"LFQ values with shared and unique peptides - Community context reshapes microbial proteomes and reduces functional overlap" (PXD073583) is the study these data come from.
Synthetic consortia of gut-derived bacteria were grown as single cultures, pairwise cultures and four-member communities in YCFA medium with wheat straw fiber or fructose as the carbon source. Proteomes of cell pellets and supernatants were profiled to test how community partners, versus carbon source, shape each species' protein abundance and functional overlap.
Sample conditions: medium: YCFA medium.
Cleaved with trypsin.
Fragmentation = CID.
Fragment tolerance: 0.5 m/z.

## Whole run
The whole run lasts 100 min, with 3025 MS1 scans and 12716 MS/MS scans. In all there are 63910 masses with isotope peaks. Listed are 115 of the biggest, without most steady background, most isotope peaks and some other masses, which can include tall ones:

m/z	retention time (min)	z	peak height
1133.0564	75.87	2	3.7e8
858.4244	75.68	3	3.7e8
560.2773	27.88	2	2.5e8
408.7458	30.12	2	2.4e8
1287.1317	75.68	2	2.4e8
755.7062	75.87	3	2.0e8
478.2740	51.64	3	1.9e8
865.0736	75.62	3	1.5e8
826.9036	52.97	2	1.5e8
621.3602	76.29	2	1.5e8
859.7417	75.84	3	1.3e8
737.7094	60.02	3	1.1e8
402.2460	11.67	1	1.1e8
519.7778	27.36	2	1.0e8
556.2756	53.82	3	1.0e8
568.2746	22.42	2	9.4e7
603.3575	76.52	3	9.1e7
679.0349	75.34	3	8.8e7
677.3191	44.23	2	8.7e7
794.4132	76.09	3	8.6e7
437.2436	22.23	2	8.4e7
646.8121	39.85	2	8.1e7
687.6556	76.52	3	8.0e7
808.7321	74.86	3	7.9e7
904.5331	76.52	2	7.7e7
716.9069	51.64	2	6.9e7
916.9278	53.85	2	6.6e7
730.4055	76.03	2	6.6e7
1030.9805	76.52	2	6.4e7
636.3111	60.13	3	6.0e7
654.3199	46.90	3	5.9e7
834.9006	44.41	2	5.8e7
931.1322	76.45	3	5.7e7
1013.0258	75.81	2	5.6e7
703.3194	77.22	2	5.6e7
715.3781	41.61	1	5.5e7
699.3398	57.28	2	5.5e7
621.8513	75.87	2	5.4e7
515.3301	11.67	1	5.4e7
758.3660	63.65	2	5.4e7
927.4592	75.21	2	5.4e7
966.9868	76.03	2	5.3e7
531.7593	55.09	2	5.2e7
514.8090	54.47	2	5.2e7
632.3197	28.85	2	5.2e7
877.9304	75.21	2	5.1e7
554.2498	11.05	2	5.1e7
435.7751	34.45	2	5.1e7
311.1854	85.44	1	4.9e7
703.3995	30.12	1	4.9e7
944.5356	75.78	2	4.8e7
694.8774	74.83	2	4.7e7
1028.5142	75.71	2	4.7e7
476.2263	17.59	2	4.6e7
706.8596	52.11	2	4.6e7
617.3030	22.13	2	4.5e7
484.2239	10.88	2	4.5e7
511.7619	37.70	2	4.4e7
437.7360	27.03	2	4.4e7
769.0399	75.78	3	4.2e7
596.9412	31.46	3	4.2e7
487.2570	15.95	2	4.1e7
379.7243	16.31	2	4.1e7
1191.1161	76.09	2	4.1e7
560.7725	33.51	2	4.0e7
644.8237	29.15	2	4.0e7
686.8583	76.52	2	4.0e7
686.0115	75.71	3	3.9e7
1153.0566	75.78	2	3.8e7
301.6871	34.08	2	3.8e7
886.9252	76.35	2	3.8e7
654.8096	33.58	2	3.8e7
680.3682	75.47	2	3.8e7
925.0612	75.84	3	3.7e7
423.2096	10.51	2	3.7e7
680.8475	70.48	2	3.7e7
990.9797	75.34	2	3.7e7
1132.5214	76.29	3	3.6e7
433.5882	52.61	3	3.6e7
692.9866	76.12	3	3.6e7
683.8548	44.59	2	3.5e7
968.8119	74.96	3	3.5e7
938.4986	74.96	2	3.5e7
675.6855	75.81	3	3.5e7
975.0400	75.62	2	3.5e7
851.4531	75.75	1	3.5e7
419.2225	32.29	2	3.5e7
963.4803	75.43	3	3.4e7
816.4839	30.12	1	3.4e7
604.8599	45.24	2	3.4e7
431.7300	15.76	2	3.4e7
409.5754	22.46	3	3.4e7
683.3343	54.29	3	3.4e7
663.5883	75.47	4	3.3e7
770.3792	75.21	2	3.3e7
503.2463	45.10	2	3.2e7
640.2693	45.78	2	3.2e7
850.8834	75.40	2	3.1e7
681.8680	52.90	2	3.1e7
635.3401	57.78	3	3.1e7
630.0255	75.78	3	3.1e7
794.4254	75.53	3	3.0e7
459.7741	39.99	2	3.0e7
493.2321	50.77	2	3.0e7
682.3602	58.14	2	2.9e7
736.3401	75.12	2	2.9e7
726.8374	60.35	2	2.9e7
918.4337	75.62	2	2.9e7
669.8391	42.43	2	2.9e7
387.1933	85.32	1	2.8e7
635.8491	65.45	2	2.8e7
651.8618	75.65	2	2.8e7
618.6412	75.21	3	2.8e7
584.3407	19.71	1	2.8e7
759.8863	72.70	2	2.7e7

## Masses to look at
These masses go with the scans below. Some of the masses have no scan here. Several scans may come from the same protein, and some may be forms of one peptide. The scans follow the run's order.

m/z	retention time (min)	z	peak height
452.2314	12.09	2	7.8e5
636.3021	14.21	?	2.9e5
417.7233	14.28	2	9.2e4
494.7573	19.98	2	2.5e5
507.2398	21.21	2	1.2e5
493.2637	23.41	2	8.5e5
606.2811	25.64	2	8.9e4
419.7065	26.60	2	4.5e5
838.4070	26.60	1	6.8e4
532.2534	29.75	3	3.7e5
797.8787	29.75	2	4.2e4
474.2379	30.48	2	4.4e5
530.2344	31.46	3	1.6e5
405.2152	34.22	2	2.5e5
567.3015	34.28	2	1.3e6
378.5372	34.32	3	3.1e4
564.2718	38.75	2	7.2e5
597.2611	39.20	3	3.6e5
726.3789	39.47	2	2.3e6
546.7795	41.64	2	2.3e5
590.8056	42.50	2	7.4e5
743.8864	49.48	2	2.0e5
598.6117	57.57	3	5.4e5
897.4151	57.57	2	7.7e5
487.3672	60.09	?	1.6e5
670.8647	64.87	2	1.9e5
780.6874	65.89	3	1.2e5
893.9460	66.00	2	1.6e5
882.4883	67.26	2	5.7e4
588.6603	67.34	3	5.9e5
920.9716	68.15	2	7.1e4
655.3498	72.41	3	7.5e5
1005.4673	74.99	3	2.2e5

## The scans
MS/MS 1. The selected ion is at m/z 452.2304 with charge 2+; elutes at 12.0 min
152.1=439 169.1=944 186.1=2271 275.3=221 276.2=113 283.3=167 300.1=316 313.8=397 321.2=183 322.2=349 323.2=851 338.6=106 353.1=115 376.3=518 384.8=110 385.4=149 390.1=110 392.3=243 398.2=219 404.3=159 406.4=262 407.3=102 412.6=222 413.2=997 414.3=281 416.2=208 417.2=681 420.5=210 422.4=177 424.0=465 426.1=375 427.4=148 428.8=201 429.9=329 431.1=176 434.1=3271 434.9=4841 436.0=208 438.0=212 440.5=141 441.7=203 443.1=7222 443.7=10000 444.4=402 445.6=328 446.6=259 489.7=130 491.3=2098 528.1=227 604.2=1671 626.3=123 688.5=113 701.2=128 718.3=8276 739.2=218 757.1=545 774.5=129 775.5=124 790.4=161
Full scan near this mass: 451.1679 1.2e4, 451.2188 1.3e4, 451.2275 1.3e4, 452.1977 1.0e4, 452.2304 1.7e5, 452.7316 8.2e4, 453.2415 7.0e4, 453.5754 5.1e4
Peak assignments: 275.3: y3 +GAK, 376.3: y4 +T, 491.3: y5 +D, 604.2: y6 +L, 718.3: y7 +N, 186.1: b2 +GQ, 300.1: b3 +N, 413.2: b4 +L, 528.1: b5 +D, 169.1: b2-NH3, 443.1: prec-H2O^2+, 414.3: b4 13C
Best match: GQNLDTGAK
How sure: firm
Competing matches: nothing close
From: Fe-S cluster assembly protein SufB (SAMN02745229_02505, A0A1M5ZP73, Butyrivibrio fibrisolvens)

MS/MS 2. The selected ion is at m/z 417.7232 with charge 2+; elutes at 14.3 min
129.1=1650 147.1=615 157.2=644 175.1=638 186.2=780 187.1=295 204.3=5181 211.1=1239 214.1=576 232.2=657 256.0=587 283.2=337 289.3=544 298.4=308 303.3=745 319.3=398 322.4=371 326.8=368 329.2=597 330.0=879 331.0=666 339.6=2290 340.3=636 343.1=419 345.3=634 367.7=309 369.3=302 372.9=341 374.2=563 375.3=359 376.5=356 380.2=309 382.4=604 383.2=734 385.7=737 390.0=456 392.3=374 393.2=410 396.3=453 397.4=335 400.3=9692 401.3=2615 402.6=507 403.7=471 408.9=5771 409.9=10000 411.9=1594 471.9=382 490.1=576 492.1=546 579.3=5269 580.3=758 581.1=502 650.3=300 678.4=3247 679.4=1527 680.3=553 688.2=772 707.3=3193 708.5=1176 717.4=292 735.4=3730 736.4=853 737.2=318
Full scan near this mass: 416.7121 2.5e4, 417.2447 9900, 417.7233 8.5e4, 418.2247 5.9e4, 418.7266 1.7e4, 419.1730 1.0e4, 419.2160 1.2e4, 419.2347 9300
Peak assignments: 147.1: y1 +K, 345.3: y3 +PT, 579.3: y5 +SM(+15.99), 678.4: y6 +V, 339.6: y6^2+, 735.4: y7 +G, 157.2: b2 +VG, 343.1: b4 +VS, 490.1: b5 +M(+15.99), 717.4: y7-H2O, 129.1: a2 or y1-H2O, 408.9: prec-H2O^2+, 580.3: y5 13C, 679.4: y6 13C, 736.4: y7 13C
Best match: VGVSM(+15.99)PTK
How sure: good
Competing matches: nothing close
From: Putative multiple sugar transport system substrate-binding protein (SAMN02745229_00831, A0A1M5V1I0, Butyrivibrio fibrisolvens)

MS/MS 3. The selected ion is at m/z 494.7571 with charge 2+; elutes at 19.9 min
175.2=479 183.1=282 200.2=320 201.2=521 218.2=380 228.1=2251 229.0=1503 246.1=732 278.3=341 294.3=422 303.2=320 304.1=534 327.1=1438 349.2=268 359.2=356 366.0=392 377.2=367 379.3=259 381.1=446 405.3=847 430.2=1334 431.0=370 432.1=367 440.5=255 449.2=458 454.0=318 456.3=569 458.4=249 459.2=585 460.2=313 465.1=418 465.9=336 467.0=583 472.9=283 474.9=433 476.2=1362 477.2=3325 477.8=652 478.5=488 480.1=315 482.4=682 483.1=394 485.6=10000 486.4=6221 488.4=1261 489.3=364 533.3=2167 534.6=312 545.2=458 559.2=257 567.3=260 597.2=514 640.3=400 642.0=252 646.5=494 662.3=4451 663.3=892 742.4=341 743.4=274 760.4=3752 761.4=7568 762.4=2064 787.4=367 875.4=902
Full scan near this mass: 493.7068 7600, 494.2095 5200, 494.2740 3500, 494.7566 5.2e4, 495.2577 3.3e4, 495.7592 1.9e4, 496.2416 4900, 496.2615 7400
Peak assignments: 175.2: y1 +R, 304.1: y2 +E, 405.3: y3 +T, 533.3: y4 +Q, 662.3: y5 +E, 761.4: y6 +V, 875.4: y7 +N, 228.1: b2 +IN, 327.1: b3 +V, 456.3: b4 +E, 567.3: b5-NH3, 200.2: a2, 485.6: prec-H2O^2+, 663.3: y5 13C, 762.4: y6 13C
Best match: INVEQTER
How sure: firm
Competing matches: nothing close
From: Uncharacterized protein (SAMN02745229_00030, A0A1M5PLP1, Butyrivibrio fibrisolvens)

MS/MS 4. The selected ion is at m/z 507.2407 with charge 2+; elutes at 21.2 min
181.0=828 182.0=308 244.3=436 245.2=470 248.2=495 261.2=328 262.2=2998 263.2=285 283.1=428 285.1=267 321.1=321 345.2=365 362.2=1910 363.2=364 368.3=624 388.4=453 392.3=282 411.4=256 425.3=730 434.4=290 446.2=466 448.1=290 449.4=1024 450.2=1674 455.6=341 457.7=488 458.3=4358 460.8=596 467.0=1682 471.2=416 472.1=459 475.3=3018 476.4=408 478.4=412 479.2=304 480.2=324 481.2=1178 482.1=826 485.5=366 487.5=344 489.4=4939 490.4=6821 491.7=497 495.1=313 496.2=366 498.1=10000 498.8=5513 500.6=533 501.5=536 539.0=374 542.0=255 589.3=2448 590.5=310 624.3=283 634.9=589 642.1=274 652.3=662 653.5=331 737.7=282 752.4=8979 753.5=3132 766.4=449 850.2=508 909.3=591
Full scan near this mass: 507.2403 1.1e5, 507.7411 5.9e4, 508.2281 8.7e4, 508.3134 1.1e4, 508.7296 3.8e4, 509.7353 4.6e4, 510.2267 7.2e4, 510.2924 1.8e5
Peak assignments: 248.2: y2 +TK, 362.2: y3 +N, 475.3: y4 +L, 589.3: y5 +N, 752.4: y6 +Y, 450.2: y7^2+ +M(+15.99), 262.2: b2 +NM(+15.99), 425.3: b3 +Y, 652.3: b5 +NL, 766.4: b6 +N, 345.2: y3-NH3, 245.2: b2-NH3, 498.1: prec-H2O^2+, 363.2: y3 13C, 476.4: y4 13C, 590.5: y5 13C, 753.5: y6 13C
Best match: NM(+15.99)YNLNTK
How sure: firm
Competing matches: nothing close
From: Fe-S cluster assembly protein SufB (SAMN02745229_02505, A0A1M5ZP73, Butyrivibrio fibrisolvens)

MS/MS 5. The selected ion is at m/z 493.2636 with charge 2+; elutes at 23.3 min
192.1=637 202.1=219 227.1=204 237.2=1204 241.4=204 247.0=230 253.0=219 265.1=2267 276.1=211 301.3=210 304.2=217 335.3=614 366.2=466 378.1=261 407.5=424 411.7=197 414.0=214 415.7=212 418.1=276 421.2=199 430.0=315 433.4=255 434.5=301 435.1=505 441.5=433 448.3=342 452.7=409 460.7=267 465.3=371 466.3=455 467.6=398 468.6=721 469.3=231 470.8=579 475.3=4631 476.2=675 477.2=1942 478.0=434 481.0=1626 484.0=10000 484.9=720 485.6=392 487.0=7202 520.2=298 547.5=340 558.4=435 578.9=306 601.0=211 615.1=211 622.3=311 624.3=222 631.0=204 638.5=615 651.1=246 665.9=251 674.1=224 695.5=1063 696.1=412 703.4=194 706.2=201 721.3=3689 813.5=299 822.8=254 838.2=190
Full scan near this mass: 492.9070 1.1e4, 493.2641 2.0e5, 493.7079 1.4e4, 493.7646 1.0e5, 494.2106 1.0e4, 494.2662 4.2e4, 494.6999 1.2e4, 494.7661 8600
Peak assignments: 335.3: y3 +STK, 448.3: y4 +I, 721.3: y7 +SSV, 265.1: b2 +YT, 703.4: y7-H2O, 421.2: b4-H2O, 520.2: b5-H2O, 237.2: a2, 484.0: prec-H2O^2+
Best match: YTSSVISTK
How sure: good
Competing matches: nothing close
From: Fe-S cluster assembly protein SufB (SAMN02745229_02505, A0A1M5ZP73, Butyrivibrio fibrisolvens)

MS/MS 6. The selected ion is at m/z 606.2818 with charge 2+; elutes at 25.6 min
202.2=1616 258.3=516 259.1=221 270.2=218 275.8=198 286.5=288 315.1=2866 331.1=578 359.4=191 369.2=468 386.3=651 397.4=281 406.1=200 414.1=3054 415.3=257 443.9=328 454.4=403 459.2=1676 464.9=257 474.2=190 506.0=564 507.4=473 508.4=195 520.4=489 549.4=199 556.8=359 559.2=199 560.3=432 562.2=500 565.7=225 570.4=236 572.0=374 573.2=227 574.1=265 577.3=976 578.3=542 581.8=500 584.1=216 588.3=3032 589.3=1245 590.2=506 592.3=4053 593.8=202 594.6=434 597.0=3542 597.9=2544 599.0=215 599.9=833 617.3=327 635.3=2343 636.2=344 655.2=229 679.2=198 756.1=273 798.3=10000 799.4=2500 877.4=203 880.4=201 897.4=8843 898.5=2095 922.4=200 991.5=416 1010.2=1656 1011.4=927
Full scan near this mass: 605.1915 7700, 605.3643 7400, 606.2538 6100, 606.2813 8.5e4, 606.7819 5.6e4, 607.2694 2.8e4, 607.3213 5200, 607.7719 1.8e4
Peak assignments: 406.1: y4, 635.3: y6 +DN, 798.3: y7 +Y, 897.4: y8 +V, 1010.2: y9 +I, 202.2: b2 +SN, 315.1: b3 +I, 414.1: b4 +V, 577.3: b5 +Y, 617.3: y6-H2O, 880.4: y8-NH3, 397.4: b4-NH3, 560.3: b5-NH3, 991.5: b9-NH3, 386.3: a4, 597.0: prec-H2O^2+, 415.3: b4 13C, 636.2: y6 13C, 799.4: y7 13C, 898.5: y8 13C
Best match: SNIVYDNDSGK
How sure: firm
Competing matches: nothing close
From: Uncharacterized protein (SAMN02745229_00030, A0A1M5PLP1, Butyrivibrio fibrisolvens)

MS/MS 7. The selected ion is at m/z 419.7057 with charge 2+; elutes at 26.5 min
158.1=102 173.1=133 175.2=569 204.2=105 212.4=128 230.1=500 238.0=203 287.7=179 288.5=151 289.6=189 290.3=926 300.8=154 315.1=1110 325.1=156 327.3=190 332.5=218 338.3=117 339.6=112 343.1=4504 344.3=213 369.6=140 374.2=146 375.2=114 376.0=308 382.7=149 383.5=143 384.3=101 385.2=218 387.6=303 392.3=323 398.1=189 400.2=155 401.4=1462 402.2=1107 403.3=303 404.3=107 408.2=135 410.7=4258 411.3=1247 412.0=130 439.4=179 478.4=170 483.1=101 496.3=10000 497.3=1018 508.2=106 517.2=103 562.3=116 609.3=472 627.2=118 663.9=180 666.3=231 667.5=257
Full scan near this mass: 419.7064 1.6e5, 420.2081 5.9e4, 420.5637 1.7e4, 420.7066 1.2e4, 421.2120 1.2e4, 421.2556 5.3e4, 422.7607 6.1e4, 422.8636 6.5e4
Peak assignments: 175.2: y1 +R, 496.3: y4 +GTY, 609.3: y5 +I, 666.3: y6 +G, 230.1: b3 +DGG, 343.1: b4 +I, 410.7: prec-H2O^2+, 497.3: y4 13C
Best match: DGGIGTYR
How sure: firm
Competing matches: nothing close
From: Fe-S cluster assembly protein SufB (SAMN02745229_02505, A0A1M5ZP73, Butyrivibrio fibrisolvens)

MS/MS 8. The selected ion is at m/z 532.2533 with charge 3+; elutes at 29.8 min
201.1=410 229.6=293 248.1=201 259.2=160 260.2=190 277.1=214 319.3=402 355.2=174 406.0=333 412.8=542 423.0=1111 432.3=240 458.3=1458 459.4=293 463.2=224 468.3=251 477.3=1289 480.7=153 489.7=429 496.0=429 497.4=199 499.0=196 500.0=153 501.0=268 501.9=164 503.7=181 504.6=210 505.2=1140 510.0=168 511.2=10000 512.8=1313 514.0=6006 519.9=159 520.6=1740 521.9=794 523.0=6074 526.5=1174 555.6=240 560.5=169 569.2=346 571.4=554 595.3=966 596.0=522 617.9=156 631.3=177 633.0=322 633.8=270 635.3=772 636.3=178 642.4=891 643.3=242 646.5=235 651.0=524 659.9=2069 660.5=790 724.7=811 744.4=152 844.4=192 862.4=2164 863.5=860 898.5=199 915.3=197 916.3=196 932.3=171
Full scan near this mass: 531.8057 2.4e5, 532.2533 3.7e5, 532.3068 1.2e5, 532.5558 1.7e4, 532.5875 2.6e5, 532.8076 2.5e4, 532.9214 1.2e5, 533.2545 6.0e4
Peak assignments: 248.1: y2 +TK, 458.3: y4 +PI, 229.6: y4^2+, 571.4: y5 +L, 642.4: y6 +A, 521.9: y9^2+ +RDE, 595.3: y10^2+ +M(+15.99), 659.9: y11^2+ +E, 277.1: b2 +M(+15.99)E, 406.0: b3 +E, 412.8: b6^2+ +M(+15.99)RD, 477.3: b7^2+ +E, 569.2: b9^2+ +AL, 512.8: b8^2+ or y9-H2O^2+, 724.7: b12^2+ or y12^2+, 526.5: prec-H2O^3+, 459.4: y4 13C, 643.3: y6 13C
Best match: M(+15.99)EEM(+15.99)RDEALPITK
How sure: firm
Competing matches: nothing close
From: Uridine kinase (SAMN02745229_01534, A0A1M5YJ35, Butyrivibrio fibrisolvens)

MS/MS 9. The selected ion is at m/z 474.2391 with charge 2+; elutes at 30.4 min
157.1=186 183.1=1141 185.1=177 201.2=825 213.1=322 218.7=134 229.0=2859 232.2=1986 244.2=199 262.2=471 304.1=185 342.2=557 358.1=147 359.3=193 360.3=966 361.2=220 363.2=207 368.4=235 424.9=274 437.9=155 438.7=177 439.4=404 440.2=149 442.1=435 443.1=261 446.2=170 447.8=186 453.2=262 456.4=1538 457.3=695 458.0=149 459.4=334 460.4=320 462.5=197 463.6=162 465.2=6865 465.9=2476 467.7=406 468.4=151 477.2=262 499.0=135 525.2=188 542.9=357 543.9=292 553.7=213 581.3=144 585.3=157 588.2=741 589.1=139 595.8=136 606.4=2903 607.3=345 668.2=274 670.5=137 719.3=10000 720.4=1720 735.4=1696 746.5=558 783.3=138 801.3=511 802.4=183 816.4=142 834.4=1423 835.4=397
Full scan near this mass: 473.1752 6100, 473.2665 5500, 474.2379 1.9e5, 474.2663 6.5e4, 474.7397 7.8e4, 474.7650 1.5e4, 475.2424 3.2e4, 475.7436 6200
Peak assignments: 262.2: y2 +DK, 363.2: y3 +T, 477.2: y4 +N, 606.4: y5 +E, 719.3: y6 +L, 360.3: y6^2+, 834.4: y7 +D, 229.0: b2 +LD, 342.2: b3 +L, 801.3: b7, 588.2: y5-H2O, 453.2: b4-H2O, 668.2: b6-H2O, 201.2: a2, 465.2: prec-H2O^2+, 589.1: y5-H2O 13C, 607.3: y5 13C, 720.4: y6 13C, 802.4: b7 13C, 835.4: y7 13C
Best match: LDLENTDK
How sure: good
Competing matches: nothing close
From: Putative multiple sugar transport system substrate-binding protein (SAMN02745229_00831, A0A1M5V1I0, Butyrivibrio fibrisolvens)

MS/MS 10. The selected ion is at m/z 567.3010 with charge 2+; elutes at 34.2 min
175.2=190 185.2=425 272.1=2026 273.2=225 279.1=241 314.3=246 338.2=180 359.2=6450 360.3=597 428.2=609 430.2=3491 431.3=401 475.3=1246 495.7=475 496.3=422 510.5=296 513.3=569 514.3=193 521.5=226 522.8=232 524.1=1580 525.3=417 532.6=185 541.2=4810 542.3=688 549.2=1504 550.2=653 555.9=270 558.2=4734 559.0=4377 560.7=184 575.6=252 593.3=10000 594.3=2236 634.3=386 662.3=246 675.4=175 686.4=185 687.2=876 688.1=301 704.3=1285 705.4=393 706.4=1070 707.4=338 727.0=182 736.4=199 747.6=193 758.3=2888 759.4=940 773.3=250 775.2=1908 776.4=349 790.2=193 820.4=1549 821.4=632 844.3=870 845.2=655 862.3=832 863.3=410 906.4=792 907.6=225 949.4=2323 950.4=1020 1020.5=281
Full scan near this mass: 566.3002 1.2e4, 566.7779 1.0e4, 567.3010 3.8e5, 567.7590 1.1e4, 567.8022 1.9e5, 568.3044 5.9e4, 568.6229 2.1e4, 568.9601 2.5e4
Peak assignments: 272.1: y2 +PR, 359.2: y3 +S, 430.2: y4 +A, 593.3: y5 +Y, 706.4: y6 +I, 820.4: y7 +N, 949.4: y8 +E, 475.3: y8^2+, 1020.5: y9 +A, 185.2: b2 +IA, 314.3: b3 +E, 428.2: b4 +N, 541.2: b5 +I, 704.3: b6 +Y, 686.4: b6-H2O, 758.3: b7-NH3, 513.3: a5, 558.2: prec-H2O^2+, 360.3: y3 13C, 431.3: y4 13C, 542.3: b5 13C, 594.3: y5 13C, 705.4: b6 13C, 707.4: y6 13C, 759.4: b7-NH3 13C, 821.4: y7 13C, 950.4: y8 13C
Best match: IAENIYASPR
How sure: firm
Competing matches: nothing close
From: Uridine kinase (SAMN02745229_01534, A0A1M5YJ35, Butyrivibrio fibrisolvens)

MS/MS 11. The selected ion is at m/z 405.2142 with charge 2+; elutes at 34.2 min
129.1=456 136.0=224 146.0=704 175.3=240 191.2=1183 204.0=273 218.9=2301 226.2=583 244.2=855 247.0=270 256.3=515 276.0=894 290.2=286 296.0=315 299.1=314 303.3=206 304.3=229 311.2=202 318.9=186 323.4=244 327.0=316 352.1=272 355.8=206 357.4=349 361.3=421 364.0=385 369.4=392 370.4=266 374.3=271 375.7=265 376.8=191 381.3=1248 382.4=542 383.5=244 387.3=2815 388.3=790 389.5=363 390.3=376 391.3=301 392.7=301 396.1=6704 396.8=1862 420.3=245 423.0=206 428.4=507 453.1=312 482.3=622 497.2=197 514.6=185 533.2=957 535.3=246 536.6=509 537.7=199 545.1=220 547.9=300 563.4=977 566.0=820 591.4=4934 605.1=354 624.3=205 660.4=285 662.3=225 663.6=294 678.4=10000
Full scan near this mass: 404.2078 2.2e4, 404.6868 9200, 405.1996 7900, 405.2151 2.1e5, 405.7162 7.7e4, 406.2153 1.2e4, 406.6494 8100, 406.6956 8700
Peak assignments: 244.2: y2 +PK, 357.4: y3 +L, 428.4: y4 +A, 591.4: y5 +Y, 678.4: y6 +S, 218.9: b2 +MS, 453.1: b4 +YA, 226.2: y2-H2O, 191.2: a2, 396.1: prec-H2O^2+
Best match: MSYALPK
How sure: firm
Competing matches: nothing close
From: Uridine kinase (SAMN02745229_01534, A0A1M5YJ35, Butyrivibrio fibrisolvens)

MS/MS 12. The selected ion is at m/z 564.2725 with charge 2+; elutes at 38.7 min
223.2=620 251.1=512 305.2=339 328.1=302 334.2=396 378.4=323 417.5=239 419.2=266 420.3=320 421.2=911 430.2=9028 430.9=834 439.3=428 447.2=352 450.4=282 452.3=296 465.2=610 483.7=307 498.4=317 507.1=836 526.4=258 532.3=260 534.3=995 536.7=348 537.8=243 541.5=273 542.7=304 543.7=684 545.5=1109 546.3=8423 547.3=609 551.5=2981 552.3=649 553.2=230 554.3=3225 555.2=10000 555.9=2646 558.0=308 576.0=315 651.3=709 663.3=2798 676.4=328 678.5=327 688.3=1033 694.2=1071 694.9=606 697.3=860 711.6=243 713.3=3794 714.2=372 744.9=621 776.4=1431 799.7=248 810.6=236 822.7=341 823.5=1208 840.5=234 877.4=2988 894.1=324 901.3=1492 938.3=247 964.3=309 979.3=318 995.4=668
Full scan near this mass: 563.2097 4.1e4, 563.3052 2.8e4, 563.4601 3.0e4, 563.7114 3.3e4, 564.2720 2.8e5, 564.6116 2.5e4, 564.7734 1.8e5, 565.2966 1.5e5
Peak assignments: 420.3: y3 +WSK, 534.3: y4 +N, 663.3: y5 +E, 776.4: y6 +I, 877.4: y7 +T, 251.1: b2 +YS, 465.2: b4 +TI, 430.2: y7-H2O^2+, 334.2: b3-H2O, 447.2: b4-H2O, 223.2: a2, 555.2: prec-H2O^2+
Best match: YSTIENWSK
How sure: firm
Competing matches: nothing close
From: Fe-S cluster assembly protein SufB (SAMN02745229_02505, A0A1M5ZP73, Butyrivibrio fibrisolvens)

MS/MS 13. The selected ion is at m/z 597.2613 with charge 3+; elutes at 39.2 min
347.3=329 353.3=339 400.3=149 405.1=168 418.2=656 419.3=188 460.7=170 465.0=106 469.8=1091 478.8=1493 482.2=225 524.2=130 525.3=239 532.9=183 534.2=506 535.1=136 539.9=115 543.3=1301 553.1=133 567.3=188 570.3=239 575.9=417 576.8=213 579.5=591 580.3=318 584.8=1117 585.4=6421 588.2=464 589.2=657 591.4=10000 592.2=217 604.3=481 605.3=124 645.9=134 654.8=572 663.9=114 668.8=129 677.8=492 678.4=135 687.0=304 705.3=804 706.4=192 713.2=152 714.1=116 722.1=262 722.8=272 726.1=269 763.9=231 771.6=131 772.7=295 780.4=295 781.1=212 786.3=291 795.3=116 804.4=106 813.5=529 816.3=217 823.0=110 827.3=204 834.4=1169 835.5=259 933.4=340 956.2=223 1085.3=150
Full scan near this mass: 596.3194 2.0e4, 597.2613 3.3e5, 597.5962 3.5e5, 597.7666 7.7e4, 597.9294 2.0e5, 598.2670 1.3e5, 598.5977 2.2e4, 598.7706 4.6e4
Peak assignments: none
Best match: unassigned

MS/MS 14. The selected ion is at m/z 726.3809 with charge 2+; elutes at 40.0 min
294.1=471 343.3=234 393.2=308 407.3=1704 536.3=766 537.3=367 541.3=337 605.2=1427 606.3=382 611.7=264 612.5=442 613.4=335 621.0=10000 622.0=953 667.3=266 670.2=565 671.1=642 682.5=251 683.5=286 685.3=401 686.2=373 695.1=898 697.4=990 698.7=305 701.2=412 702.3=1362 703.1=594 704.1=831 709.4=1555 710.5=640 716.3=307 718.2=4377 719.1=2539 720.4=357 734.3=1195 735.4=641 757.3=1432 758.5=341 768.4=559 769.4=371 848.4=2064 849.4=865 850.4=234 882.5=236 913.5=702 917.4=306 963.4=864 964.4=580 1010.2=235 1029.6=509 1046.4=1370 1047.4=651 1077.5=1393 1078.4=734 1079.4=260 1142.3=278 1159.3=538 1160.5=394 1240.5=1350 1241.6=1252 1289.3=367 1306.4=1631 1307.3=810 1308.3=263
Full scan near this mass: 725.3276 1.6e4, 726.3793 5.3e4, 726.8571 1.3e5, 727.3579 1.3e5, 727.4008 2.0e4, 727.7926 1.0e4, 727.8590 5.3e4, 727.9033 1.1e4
Peak assignments: none
Best match: no confident match

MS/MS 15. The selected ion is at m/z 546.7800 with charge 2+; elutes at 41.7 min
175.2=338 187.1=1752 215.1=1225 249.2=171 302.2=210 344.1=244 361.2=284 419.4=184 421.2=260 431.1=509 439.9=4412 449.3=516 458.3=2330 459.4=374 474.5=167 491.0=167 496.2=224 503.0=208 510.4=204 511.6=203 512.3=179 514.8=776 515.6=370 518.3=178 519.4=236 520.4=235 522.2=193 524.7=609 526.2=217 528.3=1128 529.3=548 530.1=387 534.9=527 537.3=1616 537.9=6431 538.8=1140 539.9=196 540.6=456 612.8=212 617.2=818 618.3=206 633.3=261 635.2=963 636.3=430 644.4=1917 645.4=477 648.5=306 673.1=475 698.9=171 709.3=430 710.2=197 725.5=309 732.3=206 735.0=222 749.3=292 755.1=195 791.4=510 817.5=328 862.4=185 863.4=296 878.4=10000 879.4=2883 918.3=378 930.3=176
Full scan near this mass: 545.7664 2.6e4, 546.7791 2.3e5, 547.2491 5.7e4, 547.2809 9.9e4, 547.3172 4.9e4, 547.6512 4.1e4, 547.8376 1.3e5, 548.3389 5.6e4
Peak assignments: 175.2: y1 +R, 361.2: y3 +SV, 458.3: y4 +P, 644.4: y5 +W, 878.4: y7 +SM(+15.99), 439.9: y7^2+, 496.2: y8^2+ +I, 215.1: b2 +TI, 302.2: b3 +S, 449.3: b4 +M(+15.99), 635.2: b5 +W, 732.3: b6 +P, 344.1: y3-NH3, 431.1: b4-H2O, 617.2: b5-H2O, 187.1: a2, 421.2: a4, 537.9: prec-H2O^2+, 459.4: y4 13C, 618.3: b5-H2O 13C, 636.3: b5 13C, 645.4: y5 13C, 879.4: y7 13C
Best match: TISM(+15.99)WPSVR
How sure: firm
Competing matches: nothing close
From: Uridine kinase (SAMN02745229_01534, A0A1M5YJ35, Butyrivibrio fibrisolvens)

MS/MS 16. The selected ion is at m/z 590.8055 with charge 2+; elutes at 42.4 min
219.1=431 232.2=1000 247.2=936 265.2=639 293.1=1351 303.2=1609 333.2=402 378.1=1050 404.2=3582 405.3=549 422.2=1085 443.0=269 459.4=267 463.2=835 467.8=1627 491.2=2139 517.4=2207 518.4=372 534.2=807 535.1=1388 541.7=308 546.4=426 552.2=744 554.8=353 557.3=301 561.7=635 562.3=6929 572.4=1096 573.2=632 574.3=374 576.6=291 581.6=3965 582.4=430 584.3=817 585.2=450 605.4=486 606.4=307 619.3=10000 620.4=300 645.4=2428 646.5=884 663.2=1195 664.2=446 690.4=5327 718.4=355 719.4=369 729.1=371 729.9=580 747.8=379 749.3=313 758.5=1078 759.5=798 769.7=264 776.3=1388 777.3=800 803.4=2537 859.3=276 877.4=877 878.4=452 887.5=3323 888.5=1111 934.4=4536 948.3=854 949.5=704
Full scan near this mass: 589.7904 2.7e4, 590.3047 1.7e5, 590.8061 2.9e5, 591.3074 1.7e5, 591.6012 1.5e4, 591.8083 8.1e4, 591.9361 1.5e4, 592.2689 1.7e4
Peak assignments: 619.3: y7, 690.4: y8 +A, 934.4: y10 +MI, 467.8: y10^2+, 517.4: y11^2+ +V, 247.2: b2 +FV, 491.2: b4 +MI, 219.1: a2, 378.1: y4 or b3, 562.3: y6 or b5, 803.4: y9 or b8, 581.6: prec-H2O^2+, 620.4: y7 13C
Best match: FVMIAGPSSSGK
How sure: good
Competing matches: nothing close
From: Uridine kinase (SAMN02745229_01534, A0A1M5YJ35, Butyrivibrio fibrisolvens)

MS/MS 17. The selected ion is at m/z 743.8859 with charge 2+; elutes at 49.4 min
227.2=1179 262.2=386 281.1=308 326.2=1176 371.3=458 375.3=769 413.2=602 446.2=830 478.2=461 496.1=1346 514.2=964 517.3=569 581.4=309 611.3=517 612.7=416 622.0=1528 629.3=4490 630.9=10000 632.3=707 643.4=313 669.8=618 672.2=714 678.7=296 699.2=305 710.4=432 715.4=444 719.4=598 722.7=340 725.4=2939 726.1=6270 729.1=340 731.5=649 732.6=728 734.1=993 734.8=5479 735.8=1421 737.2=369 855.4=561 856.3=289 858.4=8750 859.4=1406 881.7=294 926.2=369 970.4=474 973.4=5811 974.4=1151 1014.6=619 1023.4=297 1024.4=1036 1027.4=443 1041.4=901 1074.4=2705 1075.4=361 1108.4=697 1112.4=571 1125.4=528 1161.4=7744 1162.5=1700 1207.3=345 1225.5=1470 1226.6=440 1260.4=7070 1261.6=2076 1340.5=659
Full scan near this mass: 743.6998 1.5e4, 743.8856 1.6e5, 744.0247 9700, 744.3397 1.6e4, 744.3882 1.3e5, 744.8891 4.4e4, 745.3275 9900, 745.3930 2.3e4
Peak assignments: 262.2: y2 +DK, 375.3: y3 +L, 446.2: y4 +A, 517.3: y5 +A, 632.3: y6 +D, 858.4: y8 +PE, 973.4: y9 +D, 1074.4: y10 +T, 1161.4: y11 +S, 581.4: y11^2+, 1260.4: y12 +V, 630.9: y12^2+, 227.2: b2 +II, 326.2: b3 +V, 413.2: b4 +S, 514.2: b5 +T, 629.3: b6 +D, 855.4: b8 +PE, 970.4: b9 +D, 1041.4: b10 +A, 1112.4: b11 +A, 1225.5: b12 +L, 1340.5: b13 +D, 622.0: y12-H2O^2+, 496.1: b5-H2O, 611.3: b6-H2O, 1023.4: b10-H2O, 1024.4: b10-NH3, 734.8: prec-H2O^2+, 856.3: b8 13C, 859.4: y8 13C, 974.4: y9 13C, 1075.4: y10 13C, 1162.5: y11 13C, 1226.6: b12 13C
Best match: IIVSTDPEDAALDK
How sure: firm
Competing matches: nothing close
From: UDP-glucose 6-dehydrogenase (SAMN02745229_01581, A0A1M5YMF6, Butyrivibrio fibrisolvens)

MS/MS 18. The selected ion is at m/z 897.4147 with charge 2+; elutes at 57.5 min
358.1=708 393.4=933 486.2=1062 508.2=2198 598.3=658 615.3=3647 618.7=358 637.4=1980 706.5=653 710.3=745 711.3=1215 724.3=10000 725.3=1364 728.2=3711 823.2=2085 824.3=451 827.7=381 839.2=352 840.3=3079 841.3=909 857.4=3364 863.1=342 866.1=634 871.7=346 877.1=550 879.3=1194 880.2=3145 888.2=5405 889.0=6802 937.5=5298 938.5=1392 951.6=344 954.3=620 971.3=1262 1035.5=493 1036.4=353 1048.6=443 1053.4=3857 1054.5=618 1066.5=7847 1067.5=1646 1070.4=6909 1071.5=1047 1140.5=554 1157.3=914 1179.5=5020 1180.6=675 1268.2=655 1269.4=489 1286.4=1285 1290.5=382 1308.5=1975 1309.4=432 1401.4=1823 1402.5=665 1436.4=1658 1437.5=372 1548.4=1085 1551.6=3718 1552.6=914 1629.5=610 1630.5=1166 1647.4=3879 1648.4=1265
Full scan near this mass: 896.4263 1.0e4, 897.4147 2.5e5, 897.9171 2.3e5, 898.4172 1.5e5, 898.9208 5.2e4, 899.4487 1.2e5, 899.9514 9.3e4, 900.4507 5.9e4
Peak assignments: 393.4: y3 +FVK, 508.2: y4 +D, 637.4: y5 +E, 724.3: y6 +S, 823.2: y7 +V, 937.5: y8 +N, 1066.5: y9 +E, 1179.5: y10 +I, 1308.5: y11 +E, 1436.4: y12 +Q, 1551.6: y13 +D, 358.1: b3 +NQD, 486.2: b4 +Q, 615.3: b5 +E, 728.2: b6 +I, 857.4: b7 +E, 971.3: b8 +N, 1070.4: b9 +V, 1157.3: b10 +S, 1286.4: b11 +E, 1401.4: b12 +D, 1548.4: b13 +F, 1647.4: b14 +V, 1048.6: y9-H2O, 1290.5: y11-H2O, 598.3: b5-NH3, 710.3: b6-H2O, 711.3: b6-NH3, 839.2: b7-H2O, 954.3: b8-NH3, 1053.4: b9-NH3, 1140.5: b10-NH3, 1268.2: b11-H2O, 1629.5: b14-H2O, 1630.5: b14-NH3, 840.3: y14^2+ or b7-NH3, 888.2: prec-H2O^2+, 725.3: y6 13C, 824.3: y7 13C, 938.5: y8 13C, 1054.5: b9-NH3 13C, 1067.5: y9 13C, 1071.5: b9 13C, 1180.6: y10 13C, 1309.4: y11 13C, 1402.5: b12 13C, 1437.5: y12 13C, 1552.6: y13 13C, 1648.4: b14 13C
Best match: NQDQEIENVSEDFVK
How sure: firm
Competing matches: nothing close
From: Uridine kinase (SAMN02745229_01534, A0A1M5YJ35, Butyrivibrio fibrisolvens)

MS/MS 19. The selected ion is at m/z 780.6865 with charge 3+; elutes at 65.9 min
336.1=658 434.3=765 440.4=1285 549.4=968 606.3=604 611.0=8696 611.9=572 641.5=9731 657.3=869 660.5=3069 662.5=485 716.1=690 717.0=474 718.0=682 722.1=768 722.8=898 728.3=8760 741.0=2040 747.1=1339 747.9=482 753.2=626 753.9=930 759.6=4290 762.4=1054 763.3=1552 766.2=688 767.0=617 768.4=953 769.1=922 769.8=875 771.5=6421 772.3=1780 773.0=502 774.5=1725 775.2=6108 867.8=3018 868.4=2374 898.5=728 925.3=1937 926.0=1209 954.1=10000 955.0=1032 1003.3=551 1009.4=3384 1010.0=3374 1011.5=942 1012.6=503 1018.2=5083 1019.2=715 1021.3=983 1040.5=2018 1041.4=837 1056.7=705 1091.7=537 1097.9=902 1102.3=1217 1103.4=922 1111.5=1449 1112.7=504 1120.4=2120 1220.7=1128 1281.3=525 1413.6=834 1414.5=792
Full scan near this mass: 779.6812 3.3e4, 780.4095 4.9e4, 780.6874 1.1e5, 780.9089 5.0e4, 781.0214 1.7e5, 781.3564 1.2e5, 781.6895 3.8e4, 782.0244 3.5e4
Peak assignments: 440.4: y7^2+, 1220.7: y10 +PED, 611.0: y10^2+, 660.5: y11^2+ +V, 718.0: y12^2+ +D, 867.8: y14^2+ +WN, 925.3: y15^2+ +D, 954.1: y16^2+ +G, 1018.2: y17^2+ +Q, 1091.7: y18^2+ +M(+15.99), 728.3: y18^3+, 747.1: y19^3+ +G, 434.3: b4, 606.3: b6 +GD, 1021.3: b9 +WND, 1097.9: b19^2+, 1003.3: b9-H2O, 1111.5: y19-NH3^2+ or y19-H2O^2+, 1120.4: b10 or y19^2+
Best match: TGM(+15.99)QGDWNDVPEDIKNTFEK
How sure: firm
Competing matches: nothing close
From: Fe-S cluster assembly protein SufB (SAMN02745229_02505, A0A1M5ZP73, Butyrivibrio fibrisolvens)

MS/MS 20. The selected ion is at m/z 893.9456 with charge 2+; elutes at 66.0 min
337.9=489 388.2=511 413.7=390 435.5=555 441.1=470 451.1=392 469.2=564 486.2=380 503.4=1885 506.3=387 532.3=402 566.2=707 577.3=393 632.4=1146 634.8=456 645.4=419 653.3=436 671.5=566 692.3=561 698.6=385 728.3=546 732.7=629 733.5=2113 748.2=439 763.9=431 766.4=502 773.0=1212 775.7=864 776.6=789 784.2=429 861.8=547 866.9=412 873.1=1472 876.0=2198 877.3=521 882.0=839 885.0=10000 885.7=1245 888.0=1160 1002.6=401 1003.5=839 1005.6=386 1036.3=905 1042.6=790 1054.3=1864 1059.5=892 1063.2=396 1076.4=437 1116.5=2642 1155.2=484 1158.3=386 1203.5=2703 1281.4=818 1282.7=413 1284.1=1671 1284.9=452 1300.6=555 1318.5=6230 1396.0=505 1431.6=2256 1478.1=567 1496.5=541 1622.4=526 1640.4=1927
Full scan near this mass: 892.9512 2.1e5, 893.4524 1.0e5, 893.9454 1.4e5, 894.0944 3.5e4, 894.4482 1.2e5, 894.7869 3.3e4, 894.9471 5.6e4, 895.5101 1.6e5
Peak assignments: 388.2: y3 +QLK, 503.4: y4 +D, 632.4: y5 +E, 733.5: y6 +T, 1059.5: y8 +YY, 1116.5: y9 +G, 1203.5: y10 +S, 1318.5: y11 +D, 1431.6: y12 +I, 773.0: y13^2+ +L, 469.2: b4, 671.5: b6 +DS, 728.3: b7 +G, 1054.3: b9 +YY, 486.2: y4-NH3, 1042.6: y8-NH3, 1300.6: y11-H2O, 451.1: b4-H2O, 566.2: b5-H2O, 653.3: b6-H2O, 1036.3: b9-H2O, 885.0: prec-H2O^2+, 885.7: prec-NH3^2+
Best match: ELLIDSGYYTEDQLK
How sure: firm
Competing matches: nothing close
From: Putative multiple sugar transport system substrate-binding protein (SAMN02745229_00831, A0A1M5V1I0, Butyrivibrio fibrisolvens)

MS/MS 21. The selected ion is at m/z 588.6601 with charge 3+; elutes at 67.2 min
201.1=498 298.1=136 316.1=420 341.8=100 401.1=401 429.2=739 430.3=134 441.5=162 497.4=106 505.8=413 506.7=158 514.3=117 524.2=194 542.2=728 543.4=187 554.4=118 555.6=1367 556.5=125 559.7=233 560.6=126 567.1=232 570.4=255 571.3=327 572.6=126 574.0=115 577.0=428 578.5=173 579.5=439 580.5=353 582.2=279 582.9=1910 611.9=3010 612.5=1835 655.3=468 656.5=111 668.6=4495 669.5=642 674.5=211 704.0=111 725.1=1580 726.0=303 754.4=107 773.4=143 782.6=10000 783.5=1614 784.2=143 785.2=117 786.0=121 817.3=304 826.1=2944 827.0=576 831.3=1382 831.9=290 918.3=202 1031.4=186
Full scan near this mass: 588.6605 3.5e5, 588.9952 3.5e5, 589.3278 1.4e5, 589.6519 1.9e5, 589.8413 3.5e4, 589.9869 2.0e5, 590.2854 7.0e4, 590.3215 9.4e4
Peak assignments: 505.8: y8^2+, 555.6: y9^2+ +V, 611.9: y10^2+ +L, 668.6: y11^2+ +I, 725.1: y12^2+ +L, 782.6: y13^2+ +D, 826.1: y14^2+ +S, 201.1: b2 +LS, 316.1: b3 +D, 429.2: b4 +L, 542.2: b5 +I, 655.3: b6 +L, 754.4: b7 +V, 582.9: prec-H2O^3+, 430.3: b4 13C, 543.4: b5 13C, 656.5: b6 13C
Best match: LSDLILVQEALQEHR
How sure: firm
Competing matches: nothing close
From: Uridine kinase (SAMN02745229_01534, A0A1M5YJ35, Butyrivibrio fibrisolvens)

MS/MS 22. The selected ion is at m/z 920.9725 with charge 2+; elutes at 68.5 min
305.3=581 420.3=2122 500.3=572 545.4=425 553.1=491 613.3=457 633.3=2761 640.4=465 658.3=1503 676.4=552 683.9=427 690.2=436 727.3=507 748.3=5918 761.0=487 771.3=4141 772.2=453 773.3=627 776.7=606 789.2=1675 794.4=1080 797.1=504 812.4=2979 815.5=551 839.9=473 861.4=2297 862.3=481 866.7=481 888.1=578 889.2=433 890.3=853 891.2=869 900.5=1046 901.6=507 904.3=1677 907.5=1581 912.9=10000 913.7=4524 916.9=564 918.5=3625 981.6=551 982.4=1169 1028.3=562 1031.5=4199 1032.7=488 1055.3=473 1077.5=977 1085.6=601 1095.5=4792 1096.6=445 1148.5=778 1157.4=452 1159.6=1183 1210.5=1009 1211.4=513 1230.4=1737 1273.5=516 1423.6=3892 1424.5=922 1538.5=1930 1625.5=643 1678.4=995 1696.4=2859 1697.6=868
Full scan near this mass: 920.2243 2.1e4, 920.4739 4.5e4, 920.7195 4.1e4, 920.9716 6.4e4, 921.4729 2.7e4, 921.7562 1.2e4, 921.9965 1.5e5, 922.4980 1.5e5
Peak assignments: none
Best match: not identified

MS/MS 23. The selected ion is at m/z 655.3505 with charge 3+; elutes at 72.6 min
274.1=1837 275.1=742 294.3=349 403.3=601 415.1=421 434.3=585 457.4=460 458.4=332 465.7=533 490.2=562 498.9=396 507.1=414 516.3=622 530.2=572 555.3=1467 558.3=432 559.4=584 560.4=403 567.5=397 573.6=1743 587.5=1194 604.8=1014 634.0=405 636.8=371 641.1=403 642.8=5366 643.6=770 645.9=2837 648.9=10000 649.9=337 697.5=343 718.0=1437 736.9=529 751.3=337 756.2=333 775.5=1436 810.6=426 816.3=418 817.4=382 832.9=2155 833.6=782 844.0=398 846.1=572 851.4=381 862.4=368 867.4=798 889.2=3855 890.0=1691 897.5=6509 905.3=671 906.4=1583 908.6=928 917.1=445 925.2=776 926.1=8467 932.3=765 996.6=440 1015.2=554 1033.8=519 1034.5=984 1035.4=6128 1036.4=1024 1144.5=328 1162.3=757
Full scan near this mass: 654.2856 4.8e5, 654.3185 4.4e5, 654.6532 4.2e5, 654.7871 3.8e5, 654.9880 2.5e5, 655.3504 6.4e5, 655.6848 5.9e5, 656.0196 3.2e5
Peak assignments: 867.4: y8, 996.6: y9 +E, 498.9: y9^2+, 555.3: y10^2+ +I, 604.8: y11^2+ +V, 718.0: y13^2+ +IL, 775.5: y14^2+ +D, 832.9: y15^2+ +D, 897.5: y16^2+ +E, 926.1: y17^2+ +G, 415.1: b4, 530.2: b5 +D, 756.2: b7 +IL
Best match: LGEDDILVIEGIHGLNEK
How sure: firm
Competing matches: nothing close
From: Uridine kinase (SAMN02745229_01534, A0A1M5YJ35, Butyrivibrio fibrisolvens)

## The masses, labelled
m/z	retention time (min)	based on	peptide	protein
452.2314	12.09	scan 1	GQNLDTGAK	Fe-S cluster assembly protein SufB (A0A1M5ZP73)
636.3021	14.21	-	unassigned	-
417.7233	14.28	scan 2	VGVSM(+15.99)PTK	Putative multiple sugar transport system substrate-binding protein (A0A1M5V1I0)
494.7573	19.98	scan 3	INVEQTER	Uncharacterized protein (A0A1M5PLP1)
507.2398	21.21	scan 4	NM(+15.99)YNLNTK	Fe-S cluster assembly protein SufB (A0A1M5ZP73)
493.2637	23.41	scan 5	YTSSVISTK	Fe-S cluster assembly protein SufB (A0A1M5ZP73)
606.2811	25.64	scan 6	SNIVYDNDSGK	Uncharacterized protein (A0A1M5PLP1)
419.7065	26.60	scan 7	DGGIGTYR	Fe-S cluster assembly protein SufB (A0A1M5ZP73)
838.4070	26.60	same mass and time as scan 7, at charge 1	DGGIGTYR	Fe-S cluster assembly protein SufB (A0A1M5ZP73)
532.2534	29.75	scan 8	M(+15.99)EEM(+15.99)RDEALPITK	Uridine kinase (A0A1M5YJ35)
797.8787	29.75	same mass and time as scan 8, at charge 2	M(+15.99)EEM(+15.99)RDEALPITK	Uridine kinase (A0A1M5YJ35)
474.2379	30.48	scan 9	LDLENTDK	Putative multiple sugar transport system substrate-binding protein (A0A1M5V1I0)
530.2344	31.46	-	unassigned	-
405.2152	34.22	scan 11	MSYALPK	Uridine kinase (A0A1M5YJ35)
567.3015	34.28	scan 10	IAENIYASPR	Uridine kinase (A0A1M5YJ35)
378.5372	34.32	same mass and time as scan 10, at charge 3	IAENIYASPR	Uridine kinase (A0A1M5YJ35)
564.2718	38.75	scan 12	YSTIENWSK	Fe-S cluster assembly protein SufB (A0A1M5ZP73)
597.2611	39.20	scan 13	unassigned	-
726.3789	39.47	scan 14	unassigned	-
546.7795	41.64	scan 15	TISM(+15.99)WPSVR	Uridine kinase (A0A1M5YJ35)
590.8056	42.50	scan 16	FVMIAGPSSSGK	Uridine kinase (A0A1M5YJ35)
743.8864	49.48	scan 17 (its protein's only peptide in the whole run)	IIVSTDPEDAALDK	UDP-glucose 6-dehydrogenase (A0A1M5YMF6) (rests on one peptide)
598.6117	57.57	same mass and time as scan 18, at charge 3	NQDQEIENVSEDFVK	Uridine kinase (A0A1M5YJ35)
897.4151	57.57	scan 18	NQDQEIENVSEDFVK	Uridine kinase (A0A1M5YJ35)
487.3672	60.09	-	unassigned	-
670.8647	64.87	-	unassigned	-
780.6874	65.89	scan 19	TGM(+15.99)QGDWNDVPEDIKNTFEK	Fe-S cluster assembly protein SufB (A0A1M5ZP73)
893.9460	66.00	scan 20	ELLIDSGYYTEDQLK	Putative multiple sugar transport system substrate-binding protein (A0A1M5V1I0)
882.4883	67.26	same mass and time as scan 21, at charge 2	LSDLILVQEALQEHR	Uridine kinase (A0A1M5YJ35)
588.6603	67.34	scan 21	LSDLILVQEALQEHR	Uridine kinase (A0A1M5YJ35)
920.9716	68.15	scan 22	unassigned	-
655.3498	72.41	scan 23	LGEDDILVIEGIHGLNEK	Uridine kinase (A0A1M5YJ35)
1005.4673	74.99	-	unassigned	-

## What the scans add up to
- Scans 1, 4, 5, 7, 12 and 19: 6 peptides of Fe-S cluster assembly protein SufB (SAMN02745229_02505, A0A1M5ZP73, Butyrivibrio fibrisolvens). These scans cover residues 92-111, 265-281, 329-337, 344-352 and 357-364 of its 471 residues.
- Scans 2, 9 and 20: 3 peptides of Putative multiple sugar transport system substrate-binding protein (SAMN02745229_00831, A0A1M5V1I0, Butyrivibrio fibrisolvens). These scans cover residues 55-62, 172-179 and 362-376 of its 376 residues.
- Scans 3 and 6: 2 peptides of Uncharacterized protein (SAMN02745229_00030, A0A1M5PLP1, Butyrivibrio fibrisolvens). These scans cover residues 806-824 of its 1184 residues.
- Scans 8, 10, 11, 15, 16, 18, 21 and 23: 8 peptides of Uridine kinase (SAMN02745229_01534, A0A1M5YJ35, Butyrivibrio fibrisolvens). These scans cover residues 107-121, 127-139, 259-273, 277-286, 289-300, 388-412 and 459-467 of its 552 residues.